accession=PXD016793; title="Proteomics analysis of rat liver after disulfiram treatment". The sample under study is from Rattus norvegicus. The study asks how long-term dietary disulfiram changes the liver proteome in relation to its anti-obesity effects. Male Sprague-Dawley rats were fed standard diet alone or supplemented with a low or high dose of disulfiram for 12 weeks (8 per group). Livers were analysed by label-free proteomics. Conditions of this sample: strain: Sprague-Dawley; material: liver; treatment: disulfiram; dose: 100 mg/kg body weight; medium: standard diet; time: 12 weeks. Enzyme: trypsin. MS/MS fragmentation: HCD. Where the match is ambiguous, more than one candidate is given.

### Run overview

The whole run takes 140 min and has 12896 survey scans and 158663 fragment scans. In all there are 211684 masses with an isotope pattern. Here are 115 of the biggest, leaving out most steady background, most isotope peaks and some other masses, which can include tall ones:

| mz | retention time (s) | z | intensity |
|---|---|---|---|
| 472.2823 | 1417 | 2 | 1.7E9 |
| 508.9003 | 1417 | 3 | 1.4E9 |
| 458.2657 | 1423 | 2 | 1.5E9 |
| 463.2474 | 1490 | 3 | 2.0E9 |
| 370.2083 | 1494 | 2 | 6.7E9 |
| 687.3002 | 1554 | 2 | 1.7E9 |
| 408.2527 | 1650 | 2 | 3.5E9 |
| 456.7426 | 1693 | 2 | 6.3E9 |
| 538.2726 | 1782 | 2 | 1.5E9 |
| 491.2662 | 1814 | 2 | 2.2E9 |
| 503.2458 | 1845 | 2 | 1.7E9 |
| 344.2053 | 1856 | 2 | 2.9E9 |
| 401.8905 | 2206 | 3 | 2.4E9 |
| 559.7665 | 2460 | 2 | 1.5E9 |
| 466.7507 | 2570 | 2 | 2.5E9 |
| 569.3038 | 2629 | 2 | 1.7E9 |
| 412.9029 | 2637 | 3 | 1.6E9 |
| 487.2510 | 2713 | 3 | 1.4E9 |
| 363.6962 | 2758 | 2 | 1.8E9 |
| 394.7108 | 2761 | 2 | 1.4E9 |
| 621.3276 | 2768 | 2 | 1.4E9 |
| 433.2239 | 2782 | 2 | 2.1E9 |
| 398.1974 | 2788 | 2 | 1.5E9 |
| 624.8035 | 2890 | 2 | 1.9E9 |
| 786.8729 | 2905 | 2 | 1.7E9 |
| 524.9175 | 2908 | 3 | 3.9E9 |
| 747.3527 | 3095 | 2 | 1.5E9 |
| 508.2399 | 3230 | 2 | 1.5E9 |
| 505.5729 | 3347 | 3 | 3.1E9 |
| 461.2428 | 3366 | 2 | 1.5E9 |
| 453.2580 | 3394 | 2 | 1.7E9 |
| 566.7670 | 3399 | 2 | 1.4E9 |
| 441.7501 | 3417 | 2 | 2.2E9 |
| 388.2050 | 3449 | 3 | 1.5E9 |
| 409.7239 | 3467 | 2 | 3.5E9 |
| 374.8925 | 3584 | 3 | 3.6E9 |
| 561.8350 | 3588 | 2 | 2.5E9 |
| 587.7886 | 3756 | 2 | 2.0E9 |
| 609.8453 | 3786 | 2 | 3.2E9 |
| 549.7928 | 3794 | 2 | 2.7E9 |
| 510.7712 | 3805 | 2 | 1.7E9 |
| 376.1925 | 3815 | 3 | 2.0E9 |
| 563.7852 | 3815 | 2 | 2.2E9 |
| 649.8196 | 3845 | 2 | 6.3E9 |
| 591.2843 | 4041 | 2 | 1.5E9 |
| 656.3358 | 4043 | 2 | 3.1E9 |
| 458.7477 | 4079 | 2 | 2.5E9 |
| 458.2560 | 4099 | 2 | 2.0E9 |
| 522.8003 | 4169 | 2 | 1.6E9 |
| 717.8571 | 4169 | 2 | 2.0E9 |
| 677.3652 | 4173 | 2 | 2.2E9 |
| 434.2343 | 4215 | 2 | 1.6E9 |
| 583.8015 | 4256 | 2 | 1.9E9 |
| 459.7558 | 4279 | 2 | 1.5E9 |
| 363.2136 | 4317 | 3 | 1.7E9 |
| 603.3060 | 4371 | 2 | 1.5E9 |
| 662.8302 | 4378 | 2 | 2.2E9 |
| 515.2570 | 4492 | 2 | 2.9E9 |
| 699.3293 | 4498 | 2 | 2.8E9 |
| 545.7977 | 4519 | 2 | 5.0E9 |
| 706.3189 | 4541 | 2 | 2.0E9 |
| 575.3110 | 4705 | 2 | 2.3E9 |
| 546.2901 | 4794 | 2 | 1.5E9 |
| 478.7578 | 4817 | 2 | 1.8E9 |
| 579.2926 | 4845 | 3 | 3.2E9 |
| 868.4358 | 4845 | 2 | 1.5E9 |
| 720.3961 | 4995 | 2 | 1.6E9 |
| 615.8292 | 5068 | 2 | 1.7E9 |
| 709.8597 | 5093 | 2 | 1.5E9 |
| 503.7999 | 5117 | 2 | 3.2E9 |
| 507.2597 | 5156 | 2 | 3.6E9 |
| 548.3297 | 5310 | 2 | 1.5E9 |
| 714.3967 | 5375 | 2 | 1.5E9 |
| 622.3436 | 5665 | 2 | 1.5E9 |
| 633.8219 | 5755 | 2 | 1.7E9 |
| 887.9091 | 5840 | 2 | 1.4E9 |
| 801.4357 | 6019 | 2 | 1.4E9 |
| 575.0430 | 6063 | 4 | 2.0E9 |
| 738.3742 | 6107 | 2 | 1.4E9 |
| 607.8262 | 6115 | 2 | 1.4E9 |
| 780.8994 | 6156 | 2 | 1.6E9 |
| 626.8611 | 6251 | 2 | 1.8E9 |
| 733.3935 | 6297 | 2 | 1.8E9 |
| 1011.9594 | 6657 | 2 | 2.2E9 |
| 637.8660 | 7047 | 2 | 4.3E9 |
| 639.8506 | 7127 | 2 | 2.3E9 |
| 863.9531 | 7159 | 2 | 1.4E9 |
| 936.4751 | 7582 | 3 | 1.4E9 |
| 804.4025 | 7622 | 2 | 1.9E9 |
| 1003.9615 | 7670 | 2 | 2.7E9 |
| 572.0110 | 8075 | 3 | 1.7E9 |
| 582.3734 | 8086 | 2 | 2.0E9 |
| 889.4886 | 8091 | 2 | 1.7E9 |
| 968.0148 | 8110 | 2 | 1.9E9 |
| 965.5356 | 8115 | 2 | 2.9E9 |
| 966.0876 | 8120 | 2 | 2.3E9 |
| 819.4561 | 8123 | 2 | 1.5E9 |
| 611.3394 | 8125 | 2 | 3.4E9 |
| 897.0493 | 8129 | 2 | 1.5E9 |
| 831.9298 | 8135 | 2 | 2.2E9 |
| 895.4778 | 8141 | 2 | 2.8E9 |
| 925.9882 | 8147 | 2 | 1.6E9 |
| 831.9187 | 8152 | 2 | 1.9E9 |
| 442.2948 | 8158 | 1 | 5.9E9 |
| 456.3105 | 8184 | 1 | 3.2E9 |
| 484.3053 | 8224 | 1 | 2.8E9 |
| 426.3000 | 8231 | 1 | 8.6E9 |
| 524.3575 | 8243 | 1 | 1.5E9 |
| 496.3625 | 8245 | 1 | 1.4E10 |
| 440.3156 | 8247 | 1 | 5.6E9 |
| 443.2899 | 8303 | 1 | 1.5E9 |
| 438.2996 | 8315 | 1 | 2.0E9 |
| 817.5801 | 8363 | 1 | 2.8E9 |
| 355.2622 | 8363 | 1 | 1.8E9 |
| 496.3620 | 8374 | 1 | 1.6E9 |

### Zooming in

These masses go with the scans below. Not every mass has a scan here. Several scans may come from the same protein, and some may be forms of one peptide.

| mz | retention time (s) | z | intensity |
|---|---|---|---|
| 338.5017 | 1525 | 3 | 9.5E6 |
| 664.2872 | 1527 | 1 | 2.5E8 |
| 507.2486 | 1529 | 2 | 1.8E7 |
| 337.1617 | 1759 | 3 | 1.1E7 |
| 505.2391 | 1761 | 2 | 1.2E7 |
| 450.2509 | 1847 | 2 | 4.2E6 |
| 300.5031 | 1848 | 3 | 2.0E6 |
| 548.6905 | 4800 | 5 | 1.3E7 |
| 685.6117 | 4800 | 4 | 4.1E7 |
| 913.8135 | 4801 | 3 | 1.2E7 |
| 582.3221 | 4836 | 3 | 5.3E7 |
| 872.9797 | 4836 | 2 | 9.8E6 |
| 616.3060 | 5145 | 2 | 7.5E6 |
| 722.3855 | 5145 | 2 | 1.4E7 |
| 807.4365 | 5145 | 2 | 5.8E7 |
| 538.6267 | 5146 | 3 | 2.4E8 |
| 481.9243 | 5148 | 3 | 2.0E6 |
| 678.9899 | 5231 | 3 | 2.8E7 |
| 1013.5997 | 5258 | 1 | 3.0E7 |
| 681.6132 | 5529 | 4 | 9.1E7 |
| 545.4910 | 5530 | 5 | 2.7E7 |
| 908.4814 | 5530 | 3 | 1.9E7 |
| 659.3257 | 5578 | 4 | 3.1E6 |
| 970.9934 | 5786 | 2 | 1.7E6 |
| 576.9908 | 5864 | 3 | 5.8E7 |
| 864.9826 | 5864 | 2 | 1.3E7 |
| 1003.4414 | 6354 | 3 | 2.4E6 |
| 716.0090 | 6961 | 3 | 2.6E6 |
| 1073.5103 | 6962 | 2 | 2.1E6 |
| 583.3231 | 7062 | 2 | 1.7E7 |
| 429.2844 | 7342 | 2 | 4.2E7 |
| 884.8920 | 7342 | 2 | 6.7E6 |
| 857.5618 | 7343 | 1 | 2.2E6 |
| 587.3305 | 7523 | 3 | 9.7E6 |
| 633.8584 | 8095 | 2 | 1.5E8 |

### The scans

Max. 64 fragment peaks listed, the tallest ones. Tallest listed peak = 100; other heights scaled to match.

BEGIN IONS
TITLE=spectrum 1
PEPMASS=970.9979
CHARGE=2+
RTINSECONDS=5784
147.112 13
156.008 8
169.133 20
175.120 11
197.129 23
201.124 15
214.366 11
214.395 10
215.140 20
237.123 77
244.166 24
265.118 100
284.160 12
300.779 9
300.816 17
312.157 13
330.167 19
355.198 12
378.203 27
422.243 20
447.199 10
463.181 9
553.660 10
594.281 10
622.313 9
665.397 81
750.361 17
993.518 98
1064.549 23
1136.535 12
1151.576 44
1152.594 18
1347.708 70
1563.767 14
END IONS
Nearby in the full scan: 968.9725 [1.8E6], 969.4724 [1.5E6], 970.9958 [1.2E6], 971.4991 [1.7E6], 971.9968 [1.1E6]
First choice: TYITDPVSAPC[Carbamidomethyl]APPVQPK
Assignment confidence: 99%
Other candidates: none found
From: Lipoma-preferred partner homolog (Lpp, Q5XI07)
Assignments: 147.112 y1, 244.166 y2, 665.397 y6, 993.518 y9, 1064.549 y10, 1151.576 y11, 1347.708 y13, 1563.767 y15, 265.118 b2, 378.203 b3, 594.281 b5, 355.198 y3-NH3, 237.123 a2, 169.133 internal PV-CO, 197.129 internal PV, 215.140 internal IT, 284.160 internal PVS, 312.157 internal DPV, 330.167 internal ITD

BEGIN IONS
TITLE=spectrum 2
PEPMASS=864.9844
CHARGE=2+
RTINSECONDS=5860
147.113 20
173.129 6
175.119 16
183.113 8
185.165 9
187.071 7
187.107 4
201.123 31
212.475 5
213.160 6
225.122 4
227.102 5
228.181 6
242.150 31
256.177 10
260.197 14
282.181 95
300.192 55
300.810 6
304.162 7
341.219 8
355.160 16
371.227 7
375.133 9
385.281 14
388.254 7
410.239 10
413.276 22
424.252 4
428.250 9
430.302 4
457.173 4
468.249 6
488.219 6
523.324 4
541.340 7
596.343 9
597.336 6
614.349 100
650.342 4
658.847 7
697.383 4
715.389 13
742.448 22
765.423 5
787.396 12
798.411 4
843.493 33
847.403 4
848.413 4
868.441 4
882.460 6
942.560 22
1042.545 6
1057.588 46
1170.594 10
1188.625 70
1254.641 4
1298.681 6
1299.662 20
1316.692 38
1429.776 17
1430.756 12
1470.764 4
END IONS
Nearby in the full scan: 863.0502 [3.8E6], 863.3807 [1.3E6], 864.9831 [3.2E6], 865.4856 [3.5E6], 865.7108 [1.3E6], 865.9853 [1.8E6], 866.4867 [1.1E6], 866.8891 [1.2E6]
First choice: LSVLQMDVTKPEQIK
Assignment confidence: 99%
Other candidates: none found
From: Estradiol 17-beta-dehydrogenase 2 (Hsd17b2, Q62730)
Assignments: 147.113 y1, 260.197 y2, 388.254 y3, 614.349 y5, 742.448 y6, 843.493 y7, 942.560 y8, 1057.588 y9, 1188.625 y10, 1316.692 y11, 658.847 y11++, 1429.776 y12, 715.389 y12++, 201.123 b2, 300.192 b3, 413.276 b4, 787.396 b7, 371.227 y3-NH3, 596.343 y5-H2O, 1298.681 y11-H2O, 1299.662 y11-NH3, 183.113 b2-H2O, 282.181 b3-H2O, 523.324 b5-H2O, 173.129 a2, 385.281 a4, 185.165 internal VL-CO, 187.107 internal SV, 213.160 internal VL, 227.102 internal PE, 242.150 internal LQ, 341.219 internal VLQ, 355.160 internal PEQ, 375.133 internal QMD, 428.250 internal SVLQ, 468.249 internal PEQI, 488.219 internal LQMD

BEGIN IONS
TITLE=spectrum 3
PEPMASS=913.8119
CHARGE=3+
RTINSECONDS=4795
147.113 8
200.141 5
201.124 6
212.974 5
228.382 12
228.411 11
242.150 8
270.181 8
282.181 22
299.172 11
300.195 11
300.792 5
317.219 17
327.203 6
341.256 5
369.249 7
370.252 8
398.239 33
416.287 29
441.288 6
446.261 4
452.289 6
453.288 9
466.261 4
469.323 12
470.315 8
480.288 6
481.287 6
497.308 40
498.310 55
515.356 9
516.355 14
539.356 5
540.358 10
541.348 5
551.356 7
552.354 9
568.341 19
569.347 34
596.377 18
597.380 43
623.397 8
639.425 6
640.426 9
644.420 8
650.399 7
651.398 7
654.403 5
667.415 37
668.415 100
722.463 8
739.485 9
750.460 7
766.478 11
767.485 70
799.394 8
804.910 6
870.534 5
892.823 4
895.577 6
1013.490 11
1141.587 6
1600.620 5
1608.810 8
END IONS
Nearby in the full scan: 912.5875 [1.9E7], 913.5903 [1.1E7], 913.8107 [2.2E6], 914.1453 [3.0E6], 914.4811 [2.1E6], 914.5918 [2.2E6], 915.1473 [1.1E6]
Against scan 2, the neutral mass is about 1010.46 Da heavier. Recurring here: that scan's b2, b3 and y1.
First choice: LSVLQM[Oxidation]DVTKPEQIKDVHSEVAEK
Assignment confidence: 90%
Other candidates: none found
From: Estradiol 17-beta-dehydrogenase 2 (Hsd17b2, Q62730)
Assignments: 147.113 y1, 446.261 y4, 799.394 y7, 1013.490 y9, 1141.587 y10, 1608.810 y14, 804.910 y14++, 201.124 b2, 300.195 b3, 282.181 b3-H2O

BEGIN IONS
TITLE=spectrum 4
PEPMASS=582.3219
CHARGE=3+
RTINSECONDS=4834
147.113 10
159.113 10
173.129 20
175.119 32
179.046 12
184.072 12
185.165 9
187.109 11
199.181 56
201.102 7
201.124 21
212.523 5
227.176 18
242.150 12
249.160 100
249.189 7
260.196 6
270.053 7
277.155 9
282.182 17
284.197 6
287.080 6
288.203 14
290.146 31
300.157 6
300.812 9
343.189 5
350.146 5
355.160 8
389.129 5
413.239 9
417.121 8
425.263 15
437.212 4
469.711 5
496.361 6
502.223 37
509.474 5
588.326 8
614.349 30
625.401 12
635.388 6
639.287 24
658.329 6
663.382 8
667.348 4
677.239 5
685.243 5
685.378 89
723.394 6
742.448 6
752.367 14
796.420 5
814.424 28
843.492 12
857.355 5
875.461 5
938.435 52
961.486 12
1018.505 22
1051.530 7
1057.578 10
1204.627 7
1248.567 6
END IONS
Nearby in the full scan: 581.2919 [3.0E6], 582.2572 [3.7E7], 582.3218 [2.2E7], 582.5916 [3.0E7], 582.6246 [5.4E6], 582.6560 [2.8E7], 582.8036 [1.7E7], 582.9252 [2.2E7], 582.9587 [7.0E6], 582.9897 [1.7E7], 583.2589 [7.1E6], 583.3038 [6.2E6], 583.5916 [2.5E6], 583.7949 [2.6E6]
Against scan 2, this peptide measures about 15.99 Da heavier. Recurring here: that scan's b2, y1, y2, y5, y6, y7 and y9. Moved by the same mass, divided by the ion's charge: scan 2's y10 to 1204.627, y12++ to 723.394.
First choice: LSVLQM[Oxidation]DVTKPEQIK
Assignment confidence: 99%
Other candidates: none found
From: Estradiol 17-beta-dehydrogenase 2 (Hsd17b2, Q62730)
Assignments: 147.113 y1, 260.196 y2, 614.349 y5, 742.448 y6, 843.492 y7, 1057.578 y9, 1204.627 y10, 723.394 y12++, 201.124 b2, 413.239 y7-H2O++, 658.329 y11-NH3++, 282.182 b3-H2O, 173.129 a2

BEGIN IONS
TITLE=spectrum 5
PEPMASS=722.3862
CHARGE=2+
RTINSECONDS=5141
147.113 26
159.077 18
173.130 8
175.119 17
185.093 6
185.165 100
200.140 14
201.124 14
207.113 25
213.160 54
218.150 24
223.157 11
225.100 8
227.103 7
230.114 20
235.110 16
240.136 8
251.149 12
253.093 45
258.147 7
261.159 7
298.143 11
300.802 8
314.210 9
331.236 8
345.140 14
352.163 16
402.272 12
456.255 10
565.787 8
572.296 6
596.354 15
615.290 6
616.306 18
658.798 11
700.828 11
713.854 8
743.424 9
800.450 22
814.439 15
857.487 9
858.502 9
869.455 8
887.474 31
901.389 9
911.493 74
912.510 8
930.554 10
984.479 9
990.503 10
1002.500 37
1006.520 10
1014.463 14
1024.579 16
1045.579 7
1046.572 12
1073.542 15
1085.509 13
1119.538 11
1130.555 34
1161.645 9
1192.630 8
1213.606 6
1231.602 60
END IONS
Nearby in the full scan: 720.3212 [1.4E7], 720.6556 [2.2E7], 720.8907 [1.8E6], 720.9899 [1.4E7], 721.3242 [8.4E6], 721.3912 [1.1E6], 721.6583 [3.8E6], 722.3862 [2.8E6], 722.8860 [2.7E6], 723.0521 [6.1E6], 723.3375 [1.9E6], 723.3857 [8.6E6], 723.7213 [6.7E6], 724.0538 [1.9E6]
First choice: LVTGADSGFGHALAK
Assignment confidence: 99%
Other candidates: none found
From: Estradiol 17-beta-dehydrogenase 2 (Hsd17b2, Q62730)
Assignments: 147.113 y1, 218.150 y2, 331.236 y3, 402.272 y4, 596.354 y6, 743.424 y7, 800.450 y8, 887.474 y9, 1002.500 y10, 1073.542 y11, 1130.555 y12, 565.787 y12++, 1231.602 y13, 616.306 y13++, 213.160 b2, 314.210 b3, 200.140 y2-H2O, 201.124 y2-NH3, 869.455 y9-H2O, 984.479 y10-H2O, 1213.606 y13-H2O, 185.165 a2, 159.077 internal TG, 230.114 internal TGA, 240.136 internal VTG-H2O, 258.147 internal VTG, 345.140 internal TGAD

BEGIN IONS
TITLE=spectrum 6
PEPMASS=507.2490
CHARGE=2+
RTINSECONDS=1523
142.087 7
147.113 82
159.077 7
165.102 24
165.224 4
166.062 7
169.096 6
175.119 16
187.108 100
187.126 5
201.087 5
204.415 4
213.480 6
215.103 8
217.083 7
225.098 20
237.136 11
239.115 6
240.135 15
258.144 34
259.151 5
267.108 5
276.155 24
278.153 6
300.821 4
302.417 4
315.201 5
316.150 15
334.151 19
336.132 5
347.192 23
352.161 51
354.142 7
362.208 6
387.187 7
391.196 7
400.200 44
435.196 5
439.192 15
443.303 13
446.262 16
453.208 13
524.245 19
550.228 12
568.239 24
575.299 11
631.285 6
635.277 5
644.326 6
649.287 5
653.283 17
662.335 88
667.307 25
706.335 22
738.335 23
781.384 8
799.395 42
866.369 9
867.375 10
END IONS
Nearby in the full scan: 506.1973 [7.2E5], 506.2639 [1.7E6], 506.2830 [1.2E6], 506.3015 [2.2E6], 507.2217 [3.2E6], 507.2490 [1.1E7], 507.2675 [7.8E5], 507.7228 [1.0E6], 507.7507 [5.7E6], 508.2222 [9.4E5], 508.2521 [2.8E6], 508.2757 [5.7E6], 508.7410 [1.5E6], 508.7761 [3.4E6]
Against scan 3, this peptide measures about 1725.93 Da lighter. The peaks in common include that scan's y1, y4 and y7.
First choice: DVHSEVAEK
Assignment confidence: 99%
Other candidates: none found
From: Estradiol 17-beta-dehydrogenase 2 (Hsd17b2, Q62730)
Assignments: 147.113 y1, 276.155 y2, 347.192 y3, 446.262 y4, 575.299 y5, 662.335 y6, 799.395 y7, 400.200 y7++, 215.103 b2, 352.161 b3, 439.192 b4, 568.239 b5, 667.307 b6, 334.151 b6++, 738.335 b7, 867.375 b8, 258.144 y2-H2O, 644.326 y6-H2O, 781.384 y7-H2O, 391.196 y7-H2O++, 550.228 b5-H2O, 649.287 b6-H2O, 187.108 a2, 201.087 internal AE, 217.083 internal SE, 225.098 internal HS, 237.136 internal VH, 316.150 internal SEV, 336.132 internal HSE-H2O, 354.142 internal HSE, 387.187 internal SEVA, 453.208 internal VHSE

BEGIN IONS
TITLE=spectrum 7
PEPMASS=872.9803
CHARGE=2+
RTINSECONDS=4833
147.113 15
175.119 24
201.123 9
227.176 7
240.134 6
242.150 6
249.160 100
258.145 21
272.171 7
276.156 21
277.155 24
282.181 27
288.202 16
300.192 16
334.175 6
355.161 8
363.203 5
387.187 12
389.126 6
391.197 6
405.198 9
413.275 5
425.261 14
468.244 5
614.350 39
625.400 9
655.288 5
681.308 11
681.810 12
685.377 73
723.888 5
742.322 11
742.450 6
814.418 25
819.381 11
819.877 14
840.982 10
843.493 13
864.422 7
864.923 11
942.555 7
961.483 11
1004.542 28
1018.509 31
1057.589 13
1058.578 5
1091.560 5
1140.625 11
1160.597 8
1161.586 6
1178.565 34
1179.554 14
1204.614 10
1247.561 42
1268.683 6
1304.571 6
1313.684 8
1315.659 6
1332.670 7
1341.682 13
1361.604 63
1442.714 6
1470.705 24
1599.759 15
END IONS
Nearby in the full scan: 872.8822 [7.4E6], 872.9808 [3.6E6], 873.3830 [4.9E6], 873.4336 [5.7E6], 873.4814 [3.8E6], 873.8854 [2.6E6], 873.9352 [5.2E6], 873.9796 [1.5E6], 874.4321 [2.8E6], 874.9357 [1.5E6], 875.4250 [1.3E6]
Same neutral mass as scan 4, at another charge and at about the same time. Shared peaks include that scan's b2, y1, y5, y6, y7, y9 and y10.
First choice: LSVLQM[Oxidation]DVTKPEQIK
Assignment confidence: 99%
Other candidates: none found
From: Estradiol 17-beta-dehydrogenase 2 (Hsd17b2, Q62730)
Assignments: 147.113 y1, 614.350 y5, 742.450 y6, 843.493 y7, 942.555 y8, 1057.589 y9, 1204.614 y10, 1332.670 y11, 201.123 b2, 300.192 b3, 413.275 b4, 1140.625 y10-CH4SO, 1268.683 y11-CH4SO, 1315.659 y11-NH3, 282.181 b3-H2O, 840.982 prec-CH4SO++

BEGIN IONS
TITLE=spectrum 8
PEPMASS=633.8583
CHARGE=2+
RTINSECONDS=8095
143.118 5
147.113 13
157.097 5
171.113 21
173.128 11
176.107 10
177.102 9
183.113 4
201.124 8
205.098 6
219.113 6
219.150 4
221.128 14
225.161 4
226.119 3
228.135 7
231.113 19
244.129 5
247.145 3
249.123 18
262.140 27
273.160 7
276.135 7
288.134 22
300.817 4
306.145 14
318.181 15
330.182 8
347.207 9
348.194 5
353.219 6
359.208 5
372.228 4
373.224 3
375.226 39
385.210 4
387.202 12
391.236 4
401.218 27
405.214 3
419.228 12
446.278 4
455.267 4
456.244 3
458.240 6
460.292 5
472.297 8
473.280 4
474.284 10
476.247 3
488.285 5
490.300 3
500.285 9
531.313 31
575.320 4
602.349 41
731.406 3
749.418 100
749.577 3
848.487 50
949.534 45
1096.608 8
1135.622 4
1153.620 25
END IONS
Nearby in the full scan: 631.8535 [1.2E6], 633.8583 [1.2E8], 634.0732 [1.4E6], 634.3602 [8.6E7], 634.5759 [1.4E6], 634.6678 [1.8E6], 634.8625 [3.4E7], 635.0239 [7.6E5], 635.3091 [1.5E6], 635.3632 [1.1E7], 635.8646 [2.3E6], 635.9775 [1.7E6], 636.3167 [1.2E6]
First choice: LGFTVFAGVLDK
Assignment confidence: 99%
Other candidates: none found
From: Estradiol 17-beta-dehydrogenase 2 (Hsd17b2, Q62730)
Assignments: 147.113 y1, 262.140 y2, 375.226 y3, 531.313 y5, 602.349 y6, 749.418 y7, 848.487 y8, 949.534 y9, 1096.608 y10, 1153.620 y11, 171.113 b2, 318.181 b3, 419.228 b4, 244.129 y2-H2O, 731.406 y7-H2O, 1135.622 y11-H2O, 401.218 b4-H2O, 500.285 b5-H2O, 143.118 a2, 391.236 a4, 157.097 internal GV, 173.128 internal TV-CO, 177.102 internal GF-CO, 183.113 internal TV-H2O, 201.124 internal TV, 205.098 internal GF, 219.113 internal FA, 219.150 internal VF-CO, 221.128 internal FT-CO, 228.135 internal AGV, 231.113 internal FT-H2O, 247.145 internal VF, 249.123 internal FT, 276.135 internal FAG, 288.134 internal GFT-H2O, 306.145 internal GFT, 330.182 internal FTV-H2O, 348.194 internal FTV, 385.210 internal GVLD, 405.214 internal GFTV

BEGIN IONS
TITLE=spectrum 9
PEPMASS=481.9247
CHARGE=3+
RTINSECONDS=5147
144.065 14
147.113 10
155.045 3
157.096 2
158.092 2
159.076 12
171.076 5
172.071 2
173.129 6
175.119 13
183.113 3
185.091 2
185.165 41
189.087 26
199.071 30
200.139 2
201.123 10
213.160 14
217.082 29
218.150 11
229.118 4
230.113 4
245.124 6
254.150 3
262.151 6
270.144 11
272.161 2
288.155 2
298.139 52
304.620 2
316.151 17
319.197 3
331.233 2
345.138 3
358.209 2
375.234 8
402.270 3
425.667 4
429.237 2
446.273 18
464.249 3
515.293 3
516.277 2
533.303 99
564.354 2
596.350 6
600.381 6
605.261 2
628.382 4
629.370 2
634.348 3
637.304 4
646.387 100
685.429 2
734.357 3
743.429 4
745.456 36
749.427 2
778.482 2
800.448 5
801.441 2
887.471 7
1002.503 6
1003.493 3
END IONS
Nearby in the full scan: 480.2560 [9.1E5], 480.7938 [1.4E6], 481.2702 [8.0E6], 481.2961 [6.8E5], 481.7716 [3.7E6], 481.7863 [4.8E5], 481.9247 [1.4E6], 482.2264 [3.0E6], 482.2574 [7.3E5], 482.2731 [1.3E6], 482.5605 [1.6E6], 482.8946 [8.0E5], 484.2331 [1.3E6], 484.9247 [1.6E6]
The same neutral mass as scan 5, at another charge and at about the same time. Recurring here: that scan's y1, y2, y3, y4, y6, y8, y9 and y10.
First choice: LVTGADSGFGHALAK
Assignment confidence: 99%
Other candidates: none found
From: Estradiol 17-beta-dehydrogenase 2 (Hsd17b2, Q62730)
Assignments: 147.113 y1, 218.150 y2, 331.233 y3, 402.270 y4, 596.350 y6, 800.448 y8, 887.471 y9, 1002.503 y10, 213.160 b2, 200.139 y2-H2O, 201.123 y2-NH3, 185.165 a2

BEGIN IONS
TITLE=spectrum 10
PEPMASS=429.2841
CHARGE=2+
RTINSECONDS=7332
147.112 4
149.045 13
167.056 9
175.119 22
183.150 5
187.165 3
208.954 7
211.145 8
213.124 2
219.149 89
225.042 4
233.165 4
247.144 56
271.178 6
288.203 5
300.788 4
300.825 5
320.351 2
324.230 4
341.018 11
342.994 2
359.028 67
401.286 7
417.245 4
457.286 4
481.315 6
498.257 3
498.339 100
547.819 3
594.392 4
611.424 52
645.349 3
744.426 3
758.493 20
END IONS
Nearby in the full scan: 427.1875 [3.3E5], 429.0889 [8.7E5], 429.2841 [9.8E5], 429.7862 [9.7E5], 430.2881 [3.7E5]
First choice: VFLPLLR
Assignment confidence: 99%
Other candidates: none found
From: Estradiol 17-beta-dehydrogenase 2 (Hsd17b2, Q62730)
Assignments: 175.119 y1, 288.203 y2, 401.286 y3, 498.339 y4, 611.424 y5, 758.493 y6, 247.144 b2, 457.286 b4, 271.178 y2-NH3, 481.315 y4-NH3, 594.392 y5-NH3, 219.149 a2, 183.150 internal LP-CO, 211.145 internal LP, 324.230 internal LPL

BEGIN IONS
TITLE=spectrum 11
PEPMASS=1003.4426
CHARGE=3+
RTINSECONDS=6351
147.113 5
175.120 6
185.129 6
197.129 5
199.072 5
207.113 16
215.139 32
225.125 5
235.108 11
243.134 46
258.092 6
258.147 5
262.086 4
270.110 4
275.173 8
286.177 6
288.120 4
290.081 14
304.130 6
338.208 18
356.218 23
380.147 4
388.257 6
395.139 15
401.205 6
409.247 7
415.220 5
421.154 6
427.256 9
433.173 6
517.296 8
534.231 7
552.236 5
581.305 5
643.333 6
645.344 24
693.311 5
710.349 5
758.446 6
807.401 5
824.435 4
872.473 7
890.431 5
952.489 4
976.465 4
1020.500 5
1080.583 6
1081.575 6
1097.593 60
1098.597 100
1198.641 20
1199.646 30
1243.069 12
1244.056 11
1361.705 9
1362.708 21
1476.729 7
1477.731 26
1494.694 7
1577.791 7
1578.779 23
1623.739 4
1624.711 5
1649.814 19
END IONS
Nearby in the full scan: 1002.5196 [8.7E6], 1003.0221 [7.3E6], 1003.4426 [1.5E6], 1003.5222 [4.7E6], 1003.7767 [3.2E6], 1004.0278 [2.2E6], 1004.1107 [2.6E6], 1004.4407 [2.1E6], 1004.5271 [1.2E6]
First choice: AYC[Carbamidomethyl]EPC[Carbamidomethyl]YINTLEQC[Carbamidomethyl]SVC[Carbamidomethyl]SKPIMER
Assignment confidence: 90%
Other candidates: none found
From: Lipoma-preferred partner homolog (Lpp, Q5XI07)
Assignments: 175.120 y1, 645.344 y5, 1020.500 y8, 1494.694 y12, 1623.739 y13, 976.465 y16++, 1243.069 y20++, 235.108 b2, 395.139 b3, 1624.711 b13-H2O, 207.113 a2

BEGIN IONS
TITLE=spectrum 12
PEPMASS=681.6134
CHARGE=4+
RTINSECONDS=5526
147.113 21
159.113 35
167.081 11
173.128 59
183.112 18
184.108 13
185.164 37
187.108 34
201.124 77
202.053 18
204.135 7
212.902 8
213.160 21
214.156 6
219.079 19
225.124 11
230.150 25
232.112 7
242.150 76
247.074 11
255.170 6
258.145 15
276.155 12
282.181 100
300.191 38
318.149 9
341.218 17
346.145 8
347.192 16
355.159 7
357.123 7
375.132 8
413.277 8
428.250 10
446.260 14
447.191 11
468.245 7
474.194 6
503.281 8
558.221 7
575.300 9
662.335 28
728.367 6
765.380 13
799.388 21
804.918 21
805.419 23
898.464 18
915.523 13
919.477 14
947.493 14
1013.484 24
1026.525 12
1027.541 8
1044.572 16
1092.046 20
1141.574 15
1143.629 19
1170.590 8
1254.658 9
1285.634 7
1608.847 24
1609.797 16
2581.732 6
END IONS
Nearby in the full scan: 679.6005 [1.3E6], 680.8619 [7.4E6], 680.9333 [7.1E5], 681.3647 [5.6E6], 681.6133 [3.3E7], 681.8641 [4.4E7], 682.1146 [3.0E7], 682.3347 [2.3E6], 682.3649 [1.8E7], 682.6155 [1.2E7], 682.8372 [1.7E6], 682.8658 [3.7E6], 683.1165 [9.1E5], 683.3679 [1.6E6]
Against scan 3, this peptide measures about 15.99 Da lighter. The peaks in common include that scan's b2, b3, y1, y4, y7, y9, y10 and y14++.
First choice: LSVLQMDVTKPEQIKDVHSEVAEK
Assignment confidence: 99%
Other candidates: none found
From: Estradiol 17-beta-dehydrogenase 2 (Hsd17b2, Q62730)
Assignments: 147.113 y1, 276.155 y2, 347.192 y3, 446.260 y4, 575.300 y5, 662.335 y6, 799.388 y7, 898.464 y8, 1013.484 y9, 1141.574 y10, 1254.658 y11, 1608.847 y14, 804.918 y14++, 919.477 y16++, 1026.525 y18++, 1092.046 y19++, 728.367 y19+++, 201.124 b2, 300.191 b3, 413.277 b4, 258.145 y2-H2O, 428.250 y4-H2O, 183.112 b2-H2O, 282.181 b3-H2O, 173.128 a2, 159.113 internal SV-CO, 185.164 internal VL-CO, 187.108 internal SV, 213.160 internal VL, 214.156 internal LQ-CO, 219.079 internal MD-CO, 230.150 internal TK, 242.150 internal LQ, 247.074 internal MD, 341.218 internal VLQ, 346.145 internal MDV, 355.159 internal PEQ, 375.132 internal QMD, 447.191 internal MDVT, 468.245 internal PEQI, 805.419 y14++ 13C

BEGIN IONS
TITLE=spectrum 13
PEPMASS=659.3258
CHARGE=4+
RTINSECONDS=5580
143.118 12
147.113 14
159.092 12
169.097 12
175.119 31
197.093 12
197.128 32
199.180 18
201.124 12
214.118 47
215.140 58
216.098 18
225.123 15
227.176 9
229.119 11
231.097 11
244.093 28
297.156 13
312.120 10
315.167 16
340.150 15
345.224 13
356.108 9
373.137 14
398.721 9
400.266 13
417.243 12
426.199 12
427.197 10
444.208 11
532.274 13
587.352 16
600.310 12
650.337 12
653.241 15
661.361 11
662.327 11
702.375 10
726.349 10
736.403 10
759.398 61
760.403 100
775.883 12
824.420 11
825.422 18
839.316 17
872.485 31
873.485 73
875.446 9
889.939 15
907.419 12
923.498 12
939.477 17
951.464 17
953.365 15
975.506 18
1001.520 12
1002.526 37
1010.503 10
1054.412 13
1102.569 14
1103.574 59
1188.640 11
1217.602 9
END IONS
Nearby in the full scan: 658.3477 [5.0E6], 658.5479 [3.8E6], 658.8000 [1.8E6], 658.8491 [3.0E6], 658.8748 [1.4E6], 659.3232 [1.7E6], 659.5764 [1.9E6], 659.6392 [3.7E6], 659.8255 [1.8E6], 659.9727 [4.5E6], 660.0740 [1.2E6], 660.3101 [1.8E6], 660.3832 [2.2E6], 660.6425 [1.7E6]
First choice: EIDQEAAVEVSQLRDPQH[Carbamidomethyl]DLER
Assignment confidence: 90%
Other candidates: none found
From: Cytochrome b-c1 complex subunit Rieske, mitochondrial (Uqcrfs1, P20788)
Assignments: 175.119 y1, 417.243 y3, 532.274 y4, 726.349 y5, 951.464 y7, 775.883 y12++, 825.422 y13++, 889.939 y14++, 939.477 y15++, 650.337 y16+++, 1010.503 y17++, 1001.520 y17-H2O++, 225.123 b2-H2O, 340.150 b3-H2O, 215.140 a2, 297.156 internal VSQ-H2O, 315.167 internal VSQ, 373.137 internal DQE, 444.208 internal EVSQ

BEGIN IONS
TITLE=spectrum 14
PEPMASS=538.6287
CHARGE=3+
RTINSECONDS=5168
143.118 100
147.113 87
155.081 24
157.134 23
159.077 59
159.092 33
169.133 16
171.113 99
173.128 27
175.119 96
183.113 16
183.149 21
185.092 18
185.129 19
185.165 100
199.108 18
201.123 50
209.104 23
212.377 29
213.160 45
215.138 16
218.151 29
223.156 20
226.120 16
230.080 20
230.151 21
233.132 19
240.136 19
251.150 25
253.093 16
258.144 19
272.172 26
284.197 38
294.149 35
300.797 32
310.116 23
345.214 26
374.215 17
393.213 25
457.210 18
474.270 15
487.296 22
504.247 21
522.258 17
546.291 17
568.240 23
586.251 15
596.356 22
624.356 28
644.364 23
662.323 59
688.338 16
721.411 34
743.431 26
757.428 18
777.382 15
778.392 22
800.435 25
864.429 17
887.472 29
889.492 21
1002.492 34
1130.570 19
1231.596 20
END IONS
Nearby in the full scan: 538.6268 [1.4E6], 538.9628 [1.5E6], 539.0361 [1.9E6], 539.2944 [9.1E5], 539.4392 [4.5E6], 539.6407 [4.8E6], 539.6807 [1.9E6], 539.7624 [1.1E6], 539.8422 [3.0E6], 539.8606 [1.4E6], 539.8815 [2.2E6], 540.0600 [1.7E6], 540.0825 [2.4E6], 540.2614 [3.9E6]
Relative to scan 5, the neutral mass is about 170.11 Da heavier. The two peak together, so the shorter may have broken off the longer in the ion source. Recurring here: scan 5's y2, y6, y7, y8, y9, y10, y12 and y13.
First choice: AVLVTGADSGFGHALAK
Assignment confidence: 99%
Other candidates: none found
From: Estradiol 17-beta-dehydrogenase 2 (Hsd17b2, Q62730)
Assignments: 147.113 y1, 218.151 y2, 596.356 y6, 743.431 y7, 800.435 y8, 887.472 y9, 1002.492 y10, 1130.570 y12, 1231.596 y13, 171.113 b2, 284.197 b3, 201.123 y2-NH3, 143.118 a2, 240.136 internal VTG-H2O, 258.144 internal VTG

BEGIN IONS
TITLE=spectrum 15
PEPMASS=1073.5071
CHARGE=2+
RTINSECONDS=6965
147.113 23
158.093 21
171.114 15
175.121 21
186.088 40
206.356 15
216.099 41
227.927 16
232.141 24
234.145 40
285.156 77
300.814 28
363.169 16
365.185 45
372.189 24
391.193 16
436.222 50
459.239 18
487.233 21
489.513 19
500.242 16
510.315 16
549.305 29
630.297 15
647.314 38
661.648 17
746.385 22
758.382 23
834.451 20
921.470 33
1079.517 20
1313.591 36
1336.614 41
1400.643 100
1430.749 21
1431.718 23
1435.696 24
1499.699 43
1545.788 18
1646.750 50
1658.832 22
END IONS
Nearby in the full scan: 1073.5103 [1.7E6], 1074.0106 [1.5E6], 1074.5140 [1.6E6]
First choice: NAVSQFVSSM[Oxidation]SASADVLAMSK
Assignment confidence: 99%
Other candidates: none found
From: Cytochrome b-c1 complex subunit Rieske, mitochondrial (Uqcrfs1, P20788)
Assignments: 147.113 y1, 234.145 y2, 365.185 y3, 436.222 y4, 549.305 y5, 834.451 y8, 921.470 y9, 1313.591 y13, 1400.643 y14, 1499.699 y15, 1646.750 y16, 186.088 b2, 285.156 b3, 372.189 b4, 500.242 b5, 647.314 b6, 746.385 b7, 630.297 b6-NH3, 158.093 a2, 171.114 internal AV, 216.099 internal SQ

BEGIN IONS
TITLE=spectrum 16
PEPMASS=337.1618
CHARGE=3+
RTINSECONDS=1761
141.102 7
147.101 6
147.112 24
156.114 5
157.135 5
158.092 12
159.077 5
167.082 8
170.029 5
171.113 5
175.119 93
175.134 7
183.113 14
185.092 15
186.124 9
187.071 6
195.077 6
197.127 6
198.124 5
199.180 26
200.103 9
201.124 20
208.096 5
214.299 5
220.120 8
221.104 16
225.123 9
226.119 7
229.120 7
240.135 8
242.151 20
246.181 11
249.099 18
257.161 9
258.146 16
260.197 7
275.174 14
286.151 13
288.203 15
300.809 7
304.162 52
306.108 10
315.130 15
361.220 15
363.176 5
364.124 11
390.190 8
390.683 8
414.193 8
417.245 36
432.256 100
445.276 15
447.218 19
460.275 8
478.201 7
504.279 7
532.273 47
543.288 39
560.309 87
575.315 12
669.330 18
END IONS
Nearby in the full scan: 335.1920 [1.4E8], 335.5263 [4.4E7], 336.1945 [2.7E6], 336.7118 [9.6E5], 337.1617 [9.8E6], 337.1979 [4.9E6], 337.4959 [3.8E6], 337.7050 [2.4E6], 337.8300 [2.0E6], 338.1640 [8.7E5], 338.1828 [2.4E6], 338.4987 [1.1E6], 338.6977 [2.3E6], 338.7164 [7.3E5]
Compared with scan 13, the neutral mass is about 1624.81 Da lighter. Recurring here: scan 13's y1, y3 and y4.
First choice: DPQHDLER
Assignment confidence: 99%
Other candidates: none found
From: Cytochrome b-c1 complex subunit Rieske, mitochondrial (Uqcrfs1, P20788)
Assignments: 175.119 y1, 304.162 y2, 417.245 y3, 532.273 y4, 669.330 y5, 478.201 b4, 158.092 y1-NH3, 286.151 y2-H2O, 390.190 y6-H2O++, 390.683 y6-NH3++, 195.077 b2-H2O, 185.092 a2, 363.176 internal PQH

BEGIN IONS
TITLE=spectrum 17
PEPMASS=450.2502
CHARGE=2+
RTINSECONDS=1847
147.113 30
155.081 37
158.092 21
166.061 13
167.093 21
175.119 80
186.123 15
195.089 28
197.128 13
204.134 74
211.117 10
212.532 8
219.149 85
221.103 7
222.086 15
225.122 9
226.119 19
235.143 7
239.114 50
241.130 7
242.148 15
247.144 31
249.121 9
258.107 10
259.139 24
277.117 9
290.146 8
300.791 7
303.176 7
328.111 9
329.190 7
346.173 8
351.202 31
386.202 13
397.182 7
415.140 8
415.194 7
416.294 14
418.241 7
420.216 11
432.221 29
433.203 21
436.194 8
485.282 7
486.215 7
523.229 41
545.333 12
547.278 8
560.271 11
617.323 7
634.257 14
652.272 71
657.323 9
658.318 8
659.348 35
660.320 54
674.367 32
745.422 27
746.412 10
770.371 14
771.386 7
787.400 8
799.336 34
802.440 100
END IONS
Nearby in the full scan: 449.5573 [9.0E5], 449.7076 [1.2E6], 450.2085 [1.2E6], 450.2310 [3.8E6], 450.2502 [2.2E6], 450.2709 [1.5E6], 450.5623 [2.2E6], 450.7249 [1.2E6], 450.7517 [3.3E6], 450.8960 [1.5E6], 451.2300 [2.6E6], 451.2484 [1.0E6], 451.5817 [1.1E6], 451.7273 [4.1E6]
First choice: PGAEELRK
Assignment confidence: 98%
Other candidates: none found
From: Estradiol 17-beta-dehydrogenase 2 (Hsd17b2, Q62730)
Assignments: 147.113 y1, 416.294 y3, 545.333 y4, 745.422 y6, 802.440 y7, 155.081 b2, 226.119 b3

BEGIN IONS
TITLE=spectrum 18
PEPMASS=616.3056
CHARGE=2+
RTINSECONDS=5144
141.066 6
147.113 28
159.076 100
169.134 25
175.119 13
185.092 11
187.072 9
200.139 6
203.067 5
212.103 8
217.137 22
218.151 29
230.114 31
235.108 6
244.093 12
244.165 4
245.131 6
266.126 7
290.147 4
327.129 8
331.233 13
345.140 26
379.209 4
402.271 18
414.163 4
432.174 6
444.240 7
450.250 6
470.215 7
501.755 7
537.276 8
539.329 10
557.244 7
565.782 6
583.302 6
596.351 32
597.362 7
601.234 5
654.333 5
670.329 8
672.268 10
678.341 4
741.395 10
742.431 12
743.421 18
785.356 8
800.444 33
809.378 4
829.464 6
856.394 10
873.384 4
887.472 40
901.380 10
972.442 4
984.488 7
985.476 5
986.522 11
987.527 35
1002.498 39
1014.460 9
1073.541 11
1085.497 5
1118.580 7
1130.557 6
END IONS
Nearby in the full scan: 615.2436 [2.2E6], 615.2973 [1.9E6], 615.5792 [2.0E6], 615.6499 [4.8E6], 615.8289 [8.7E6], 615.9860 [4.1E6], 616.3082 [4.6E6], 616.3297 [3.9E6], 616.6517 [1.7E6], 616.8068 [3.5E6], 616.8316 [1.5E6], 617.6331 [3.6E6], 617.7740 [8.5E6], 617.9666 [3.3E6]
Compared with scan 9, the neutral mass is about 212.16 Da lighter. Shared peaks include scan 9's y1, y2, y3, y4, y6, y8, y9 and y10.
First choice: TGADSGFGHALAK
Assignment confidence: 99%
Other candidates: none found
From: Estradiol 17-beta-dehydrogenase 2 (Hsd17b2, Q62730)
Assignments: 147.113 y1, 218.151 y2, 331.233 y3, 402.271 y4, 539.329 y5, 596.351 y6, 743.421 y7, 800.444 y8, 887.472 y9, 444.240 y9++, 1002.498 y10, 501.755 y10++, 1073.541 y11, 537.276 y11++, 1130.557 y12, 565.782 y12++, 159.076 b2, 230.114 b3, 345.140 b4, 432.174 b5, 901.380 b10, 1014.460 b11, 1085.497 b12, 200.139 y2-H2O, 984.488 y10-H2O, 985.476 y10-NH3, 141.066 b2-H2O, 212.103 b3-H2O, 327.129 b4-H2O, 414.163 b5-H2O, 873.384 a10, 187.072 internal AD, 203.067 internal DS, 244.093 internal GAD, 266.126 internal GHA, 379.209 internal GHAL

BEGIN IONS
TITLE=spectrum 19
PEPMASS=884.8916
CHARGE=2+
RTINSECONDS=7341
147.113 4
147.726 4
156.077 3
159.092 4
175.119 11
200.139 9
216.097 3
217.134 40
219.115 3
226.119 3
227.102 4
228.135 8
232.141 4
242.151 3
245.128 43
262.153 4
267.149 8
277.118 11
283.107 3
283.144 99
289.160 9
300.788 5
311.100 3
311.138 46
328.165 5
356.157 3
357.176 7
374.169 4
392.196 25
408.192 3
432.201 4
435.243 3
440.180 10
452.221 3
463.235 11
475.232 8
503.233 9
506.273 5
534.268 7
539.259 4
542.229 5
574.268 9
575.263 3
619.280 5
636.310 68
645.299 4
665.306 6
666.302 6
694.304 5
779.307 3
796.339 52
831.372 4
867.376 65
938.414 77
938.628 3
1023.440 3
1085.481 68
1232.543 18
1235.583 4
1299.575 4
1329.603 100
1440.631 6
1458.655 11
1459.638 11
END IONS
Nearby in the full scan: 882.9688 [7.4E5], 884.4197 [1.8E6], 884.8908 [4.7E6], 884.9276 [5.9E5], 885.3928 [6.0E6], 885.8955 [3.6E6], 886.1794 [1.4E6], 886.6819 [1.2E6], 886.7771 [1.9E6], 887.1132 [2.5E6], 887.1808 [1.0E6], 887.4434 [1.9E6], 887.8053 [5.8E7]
First choice: YFEPFFAAC[Carbamidomethyl]PSYGGR
Assignment confidence: 99%
Other candidates: none found
From: Lipoma-preferred partner homolog (Lpp, Q5XI07)
Assignments: 175.119 y1, 232.141 y2, 289.160 y3, 452.221 y4, 539.259 y5, 636.310 y6, 796.339 y7, 867.376 y8, 938.414 y9, 1085.481 y10, 1232.543 y11, 1329.603 y12, 665.306 y12++, 1458.655 y13, 311.138 b2, 440.180 b3, 831.372 b6, 619.280 y6-NH3, 779.307 y7-NH3, 1440.631 y13-H2O, 283.144 a2, 217.134 internal PF-CO, 227.102 internal EP, 245.128 internal PF, 277.118 internal FE, 356.157 internal FEP-H2O, 374.169 internal FEP, 392.196 internal PFF, 463.235 internal PFFA, 534.268 internal PFFAA, 694.304 internal PFFAAC[Carbamidomethyl]

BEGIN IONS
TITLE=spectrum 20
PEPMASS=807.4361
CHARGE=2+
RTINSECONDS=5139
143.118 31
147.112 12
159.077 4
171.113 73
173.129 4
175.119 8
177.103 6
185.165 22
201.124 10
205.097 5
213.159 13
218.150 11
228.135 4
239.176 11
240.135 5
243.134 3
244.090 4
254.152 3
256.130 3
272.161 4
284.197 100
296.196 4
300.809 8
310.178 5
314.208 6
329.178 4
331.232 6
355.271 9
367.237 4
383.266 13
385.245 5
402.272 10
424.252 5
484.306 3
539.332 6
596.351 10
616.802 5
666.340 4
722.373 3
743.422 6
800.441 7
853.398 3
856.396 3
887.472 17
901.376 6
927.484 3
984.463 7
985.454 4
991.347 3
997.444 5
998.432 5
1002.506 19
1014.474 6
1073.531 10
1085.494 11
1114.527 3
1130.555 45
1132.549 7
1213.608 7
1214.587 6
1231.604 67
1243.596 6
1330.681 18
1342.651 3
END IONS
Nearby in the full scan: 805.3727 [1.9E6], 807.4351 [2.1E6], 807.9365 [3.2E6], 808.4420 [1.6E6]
The same neutral mass as scan 14, in a different charge state and at about the same time. Shared peaks include that scan's y2, y6, y7, y8, y9, y10, y12 and y13.
First choice: AVLVTGADSGFGHALAK
Assignment confidence: 99%
Other candidates: none found
From: Estradiol 17-beta-dehydrogenase 2 (Hsd17b2, Q62730)
Assignments: 147.112 y1, 218.150 y2, 331.232 y3, 402.272 y4, 539.332 y5, 596.351 y6, 743.422 y7, 800.441 y8, 887.472 y9, 1002.506 y10, 1073.531 y11, 1130.555 y12, 1231.604 y13, 1330.681 y14, 722.373 y15++, 171.113 b2, 284.197 b3, 383.266 b4, 484.306 b5, 201.124 y2-NH3, 314.208 y3-NH3, 385.245 y4-NH3, 1213.608 y13-H2O, 1214.587 y13-NH3, 143.118 a2, 355.271 a4, 159.077 internal TG, 177.103 internal GF-CO, 185.165 internal VL-CO, 205.097 internal GF, 213.159 internal VL, 244.090 internal GAD

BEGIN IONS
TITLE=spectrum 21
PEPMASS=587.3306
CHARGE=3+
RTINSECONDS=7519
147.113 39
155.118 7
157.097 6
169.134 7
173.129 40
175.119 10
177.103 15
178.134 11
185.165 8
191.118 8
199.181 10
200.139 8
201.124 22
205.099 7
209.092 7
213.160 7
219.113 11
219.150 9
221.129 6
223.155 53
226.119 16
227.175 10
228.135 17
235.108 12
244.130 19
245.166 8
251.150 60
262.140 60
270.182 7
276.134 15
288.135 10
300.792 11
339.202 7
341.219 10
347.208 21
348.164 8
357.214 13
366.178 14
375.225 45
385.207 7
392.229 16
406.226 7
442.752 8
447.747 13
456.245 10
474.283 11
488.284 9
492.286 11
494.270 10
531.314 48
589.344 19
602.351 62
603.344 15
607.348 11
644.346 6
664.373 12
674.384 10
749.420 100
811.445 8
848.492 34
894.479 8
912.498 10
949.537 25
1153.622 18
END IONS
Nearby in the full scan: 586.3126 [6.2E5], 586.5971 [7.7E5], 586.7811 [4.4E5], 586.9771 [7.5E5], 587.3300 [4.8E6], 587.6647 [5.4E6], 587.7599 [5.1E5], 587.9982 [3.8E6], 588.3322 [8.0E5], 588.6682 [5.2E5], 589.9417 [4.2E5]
Compared with scan 8, the neutral mass is about 493.27 Da heavier. Recurring here: that scan's y2, y3, y5, y6, y7, y8, y9 and y11. Moved by the same mass: scan 8's b2 to 664.373 (b6 here), b3 to 811.445 (b7 here), b4 to 912.498 (b8 here).
First choice: HLDKLGFTVFAGVLDK
Assignment confidence: 99%
Other candidates: none found
From: Estradiol 17-beta-dehydrogenase 2 (Hsd17b2, Q62730)
Assignments: 147.113 y1, 262.140 y2, 375.225 y3, 531.314 y5, 602.351 y6, 749.420 y7, 848.492 y8, 949.537 y9, 1153.622 y11, 251.150 b2, 366.178 b3, 494.270 b4, 607.348 b5, 664.373 b6, 811.445 b7, 406.226 b7++, 912.498 b8, 244.130 y2-H2O, 357.214 y3-H2O, 348.164 b3-H2O, 589.344 b5-H2O, 894.479 b8-H2O, 447.747 b8-H2O++, 223.155 a2, 157.097 internal GV, 173.129 internal TV-CO, 185.165 internal VL-CO, 191.118 internal FA-CO, 201.124 internal TV, 213.160 internal VL, 219.113 internal FA, 228.135 internal AGV, 270.182 internal GVL, 276.134 internal FAG, 341.219 internal AGVL, 385.207 internal GVLD

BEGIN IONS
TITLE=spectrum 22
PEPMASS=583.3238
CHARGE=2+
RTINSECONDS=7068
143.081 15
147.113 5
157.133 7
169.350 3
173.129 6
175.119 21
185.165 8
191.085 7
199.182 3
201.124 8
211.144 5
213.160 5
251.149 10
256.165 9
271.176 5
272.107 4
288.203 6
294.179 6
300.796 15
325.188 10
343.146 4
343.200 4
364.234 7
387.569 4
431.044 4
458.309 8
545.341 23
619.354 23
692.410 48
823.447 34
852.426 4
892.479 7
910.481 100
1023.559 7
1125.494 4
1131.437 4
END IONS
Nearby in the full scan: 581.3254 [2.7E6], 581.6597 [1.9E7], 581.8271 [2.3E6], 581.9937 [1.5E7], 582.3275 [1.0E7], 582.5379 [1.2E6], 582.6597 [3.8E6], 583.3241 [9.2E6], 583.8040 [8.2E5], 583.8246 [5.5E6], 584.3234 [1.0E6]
First choice: AAISMFSAVIR
Assignment confidence: 99%
Other candidates: none found
From: Estradiol 17-beta-dehydrogenase 2 (Hsd17b2, Q62730)
Assignments: 175.119 y1, 288.203 y2, 458.309 y4, 545.341 y5, 692.410 y6, 823.447 y7, 910.481 y8, 1023.559 y9, 143.081 b2, 256.165 b3, 343.200 b4, 271.176 y2-NH3, 892.479 y8-H2O, 325.188 b4-H2O, 173.129 internal IS-CO, 185.165 internal VI-CO, 201.124 internal IS, 213.160 internal VI

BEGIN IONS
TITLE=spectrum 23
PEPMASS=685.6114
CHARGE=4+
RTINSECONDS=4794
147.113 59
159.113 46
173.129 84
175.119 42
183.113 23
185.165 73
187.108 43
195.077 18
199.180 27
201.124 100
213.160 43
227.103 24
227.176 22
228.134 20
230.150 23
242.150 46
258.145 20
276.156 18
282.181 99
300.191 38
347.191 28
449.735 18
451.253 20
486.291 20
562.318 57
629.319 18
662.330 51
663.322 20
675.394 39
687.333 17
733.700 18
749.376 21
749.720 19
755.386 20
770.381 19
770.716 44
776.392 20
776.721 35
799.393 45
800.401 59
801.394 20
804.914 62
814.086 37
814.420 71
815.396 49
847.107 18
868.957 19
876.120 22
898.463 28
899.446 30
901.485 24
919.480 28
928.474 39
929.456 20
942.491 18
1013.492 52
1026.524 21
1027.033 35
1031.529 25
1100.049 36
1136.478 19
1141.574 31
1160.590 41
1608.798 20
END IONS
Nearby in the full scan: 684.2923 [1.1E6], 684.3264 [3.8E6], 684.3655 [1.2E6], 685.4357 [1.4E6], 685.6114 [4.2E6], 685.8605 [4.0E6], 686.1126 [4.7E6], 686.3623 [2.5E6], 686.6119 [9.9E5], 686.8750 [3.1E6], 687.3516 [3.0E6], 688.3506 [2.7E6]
The same neutral mass as scan 3, at another charge and at about the same time. Recurring here: that scan's b2, b3, y1, y7, y9, y10, y14 and y14++.
First choice: LSVLQM[Oxidation]DVTKPEQIKDVHSEVAEK
Assignment confidence: 99%
Other candidates: none found
From: Estradiol 17-beta-dehydrogenase 2 (Hsd17b2, Q62730)
Assignments: 147.113 y1, 276.156 y2, 347.191 y3, 662.330 y6, 799.393 y7, 898.463 y8, 449.735 y8++, 1013.492 y9, 1141.574 y10, 1608.798 y14, 804.914 y14++, 868.957 y15++, 919.480 y16++, 1026.524 y18++, 1100.049 y19++, 733.700 y19+++, 776.392 y20+++, 814.086 y21+++, 847.107 y22+++, 876.120 y23+++, 201.124 b2, 300.191 b3, 258.145 y2-H2O, 183.113 b2-H2O, 282.181 b3-H2O, 173.129 a2, 159.113 internal SV-CO, 185.165 internal VL-CO, 187.108 internal SV, 213.160 internal VL, 227.103 internal PE, 230.150 internal TK, 242.150 internal LQ, 776.721 y20+++ 13C, 814.420 y21+++ 13C, 1027.033 y18++ 13C

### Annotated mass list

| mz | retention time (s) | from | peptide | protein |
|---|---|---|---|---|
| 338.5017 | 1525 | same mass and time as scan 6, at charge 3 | DVHSEVAEK | Hsd17b2 |
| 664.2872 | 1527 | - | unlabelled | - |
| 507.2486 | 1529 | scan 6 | DVHSEVAEK | Hsd17b2 |
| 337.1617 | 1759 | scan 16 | DPQHDLER | Uqcrfs1 |
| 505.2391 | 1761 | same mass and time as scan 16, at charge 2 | DPQHDLER | Uqcrfs1 |
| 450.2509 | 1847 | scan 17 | PGAEELRK | Hsd17b2 |
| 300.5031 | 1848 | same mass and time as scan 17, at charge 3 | PGAEELRK | Hsd17b2 |
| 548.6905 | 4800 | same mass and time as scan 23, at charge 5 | LSVLQM[Oxidation]DVTKPEQIKDVHSEVAEK | Hsd17b2 |
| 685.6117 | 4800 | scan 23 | LSVLQM[Oxidation]DVTKPEQIKDVHSEVAEK | Hsd17b2 |
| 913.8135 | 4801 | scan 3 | LSVLQM[Oxidation]DVTKPEQIKDVHSEVAEK | Hsd17b2 |
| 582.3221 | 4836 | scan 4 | LSVLQM[Oxidation]DVTKPEQIK | Hsd17b2 |
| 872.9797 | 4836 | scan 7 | LSVLQM[Oxidation]DVTKPEQIK | Hsd17b2 |
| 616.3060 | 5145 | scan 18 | TGADSGFGHALAK | Hsd17b2 |
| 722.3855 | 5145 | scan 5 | LVTGADSGFGHALAK | Hsd17b2 |
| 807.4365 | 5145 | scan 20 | AVLVTGADSGFGHALAK | Hsd17b2 |
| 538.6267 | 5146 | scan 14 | AVLVTGADSGFGHALAK | Hsd17b2 |
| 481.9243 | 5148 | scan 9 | LVTGADSGFGHALAK | Hsd17b2 |
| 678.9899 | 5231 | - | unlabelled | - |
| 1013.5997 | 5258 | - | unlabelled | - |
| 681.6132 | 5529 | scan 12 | LSVLQMDVTKPEQIKDVHSEVAEK | Hsd17b2 |
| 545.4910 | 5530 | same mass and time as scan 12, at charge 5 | LSVLQMDVTKPEQIKDVHSEVAEK | Hsd17b2 |
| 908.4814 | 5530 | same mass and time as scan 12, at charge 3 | LSVLQMDVTKPEQIKDVHSEVAEK | Hsd17b2 |
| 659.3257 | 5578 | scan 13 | EIDQEAAVEVSQLRDPQH[Carbamidomethyl]DLER | Uqcrfs1 |
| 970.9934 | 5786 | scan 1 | TYITDPVSAPC[Carbamidomethyl]APPVQPK | Lpp |
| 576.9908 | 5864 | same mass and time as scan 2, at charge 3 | LSVLQMDVTKPEQIK | Hsd17b2 |
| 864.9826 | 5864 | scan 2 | LSVLQMDVTKPEQIK | Hsd17b2 |
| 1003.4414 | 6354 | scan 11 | AYC[Carbamidomethyl]EPC[Carbamidomethyl]YINTLEQC[Carbamidomethyl]SVC[Carbamidomethyl]SKPIMER | Lpp |
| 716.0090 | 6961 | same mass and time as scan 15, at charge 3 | NAVSQFVSSM[Oxidation]SASADVLAMSK | Uqcrfs1 |
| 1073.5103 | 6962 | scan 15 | NAVSQFVSSM[Oxidation]SASADVLAMSK | Uqcrfs1 |
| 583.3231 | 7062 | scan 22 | AAISMFSAVIR | Hsd17b2 |
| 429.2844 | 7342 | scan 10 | VFLPLLR | Hsd17b2 |
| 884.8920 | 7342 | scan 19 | YFEPFFAAC[Carbamidomethyl]PSYGGR | Lpp |
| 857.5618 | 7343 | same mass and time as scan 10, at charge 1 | VFLPLLR | Hsd17b2 |
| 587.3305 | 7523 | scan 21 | HLDKLGFTVFAGVLDK | Hsd17b2 |
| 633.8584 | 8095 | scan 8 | LGFTVFAGVLDK | Hsd17b2 |

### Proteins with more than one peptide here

- Scans 1, 11 and 19: 3 peptides of Lipoma-preferred partner homolog (Lpp, Q5XI07). These scans cover residues 293-307, 351-368 and 483-506 of its 632 residues.
- Scans 2, 3, 4, 5, 6, 7, 8, 9, 10, 12, 14, 17, 18, 20, 21, 22 and 23: 11 peptides of Estradiol 17-beta-dehydrogenase 2 (Hsd17b2, Q62730). These scans cover residues 85-117, 120-127, 133-156, 203-209 and 238-248 of its 381 residues.
- Scans 13, 15 and 16: 3 peptides of Cytochrome b-c1 complex subunit Rieske, mitochondrial (Uqcrfs1, P20788). These scans cover residues 131-151 and 183-204 of its 274 residues.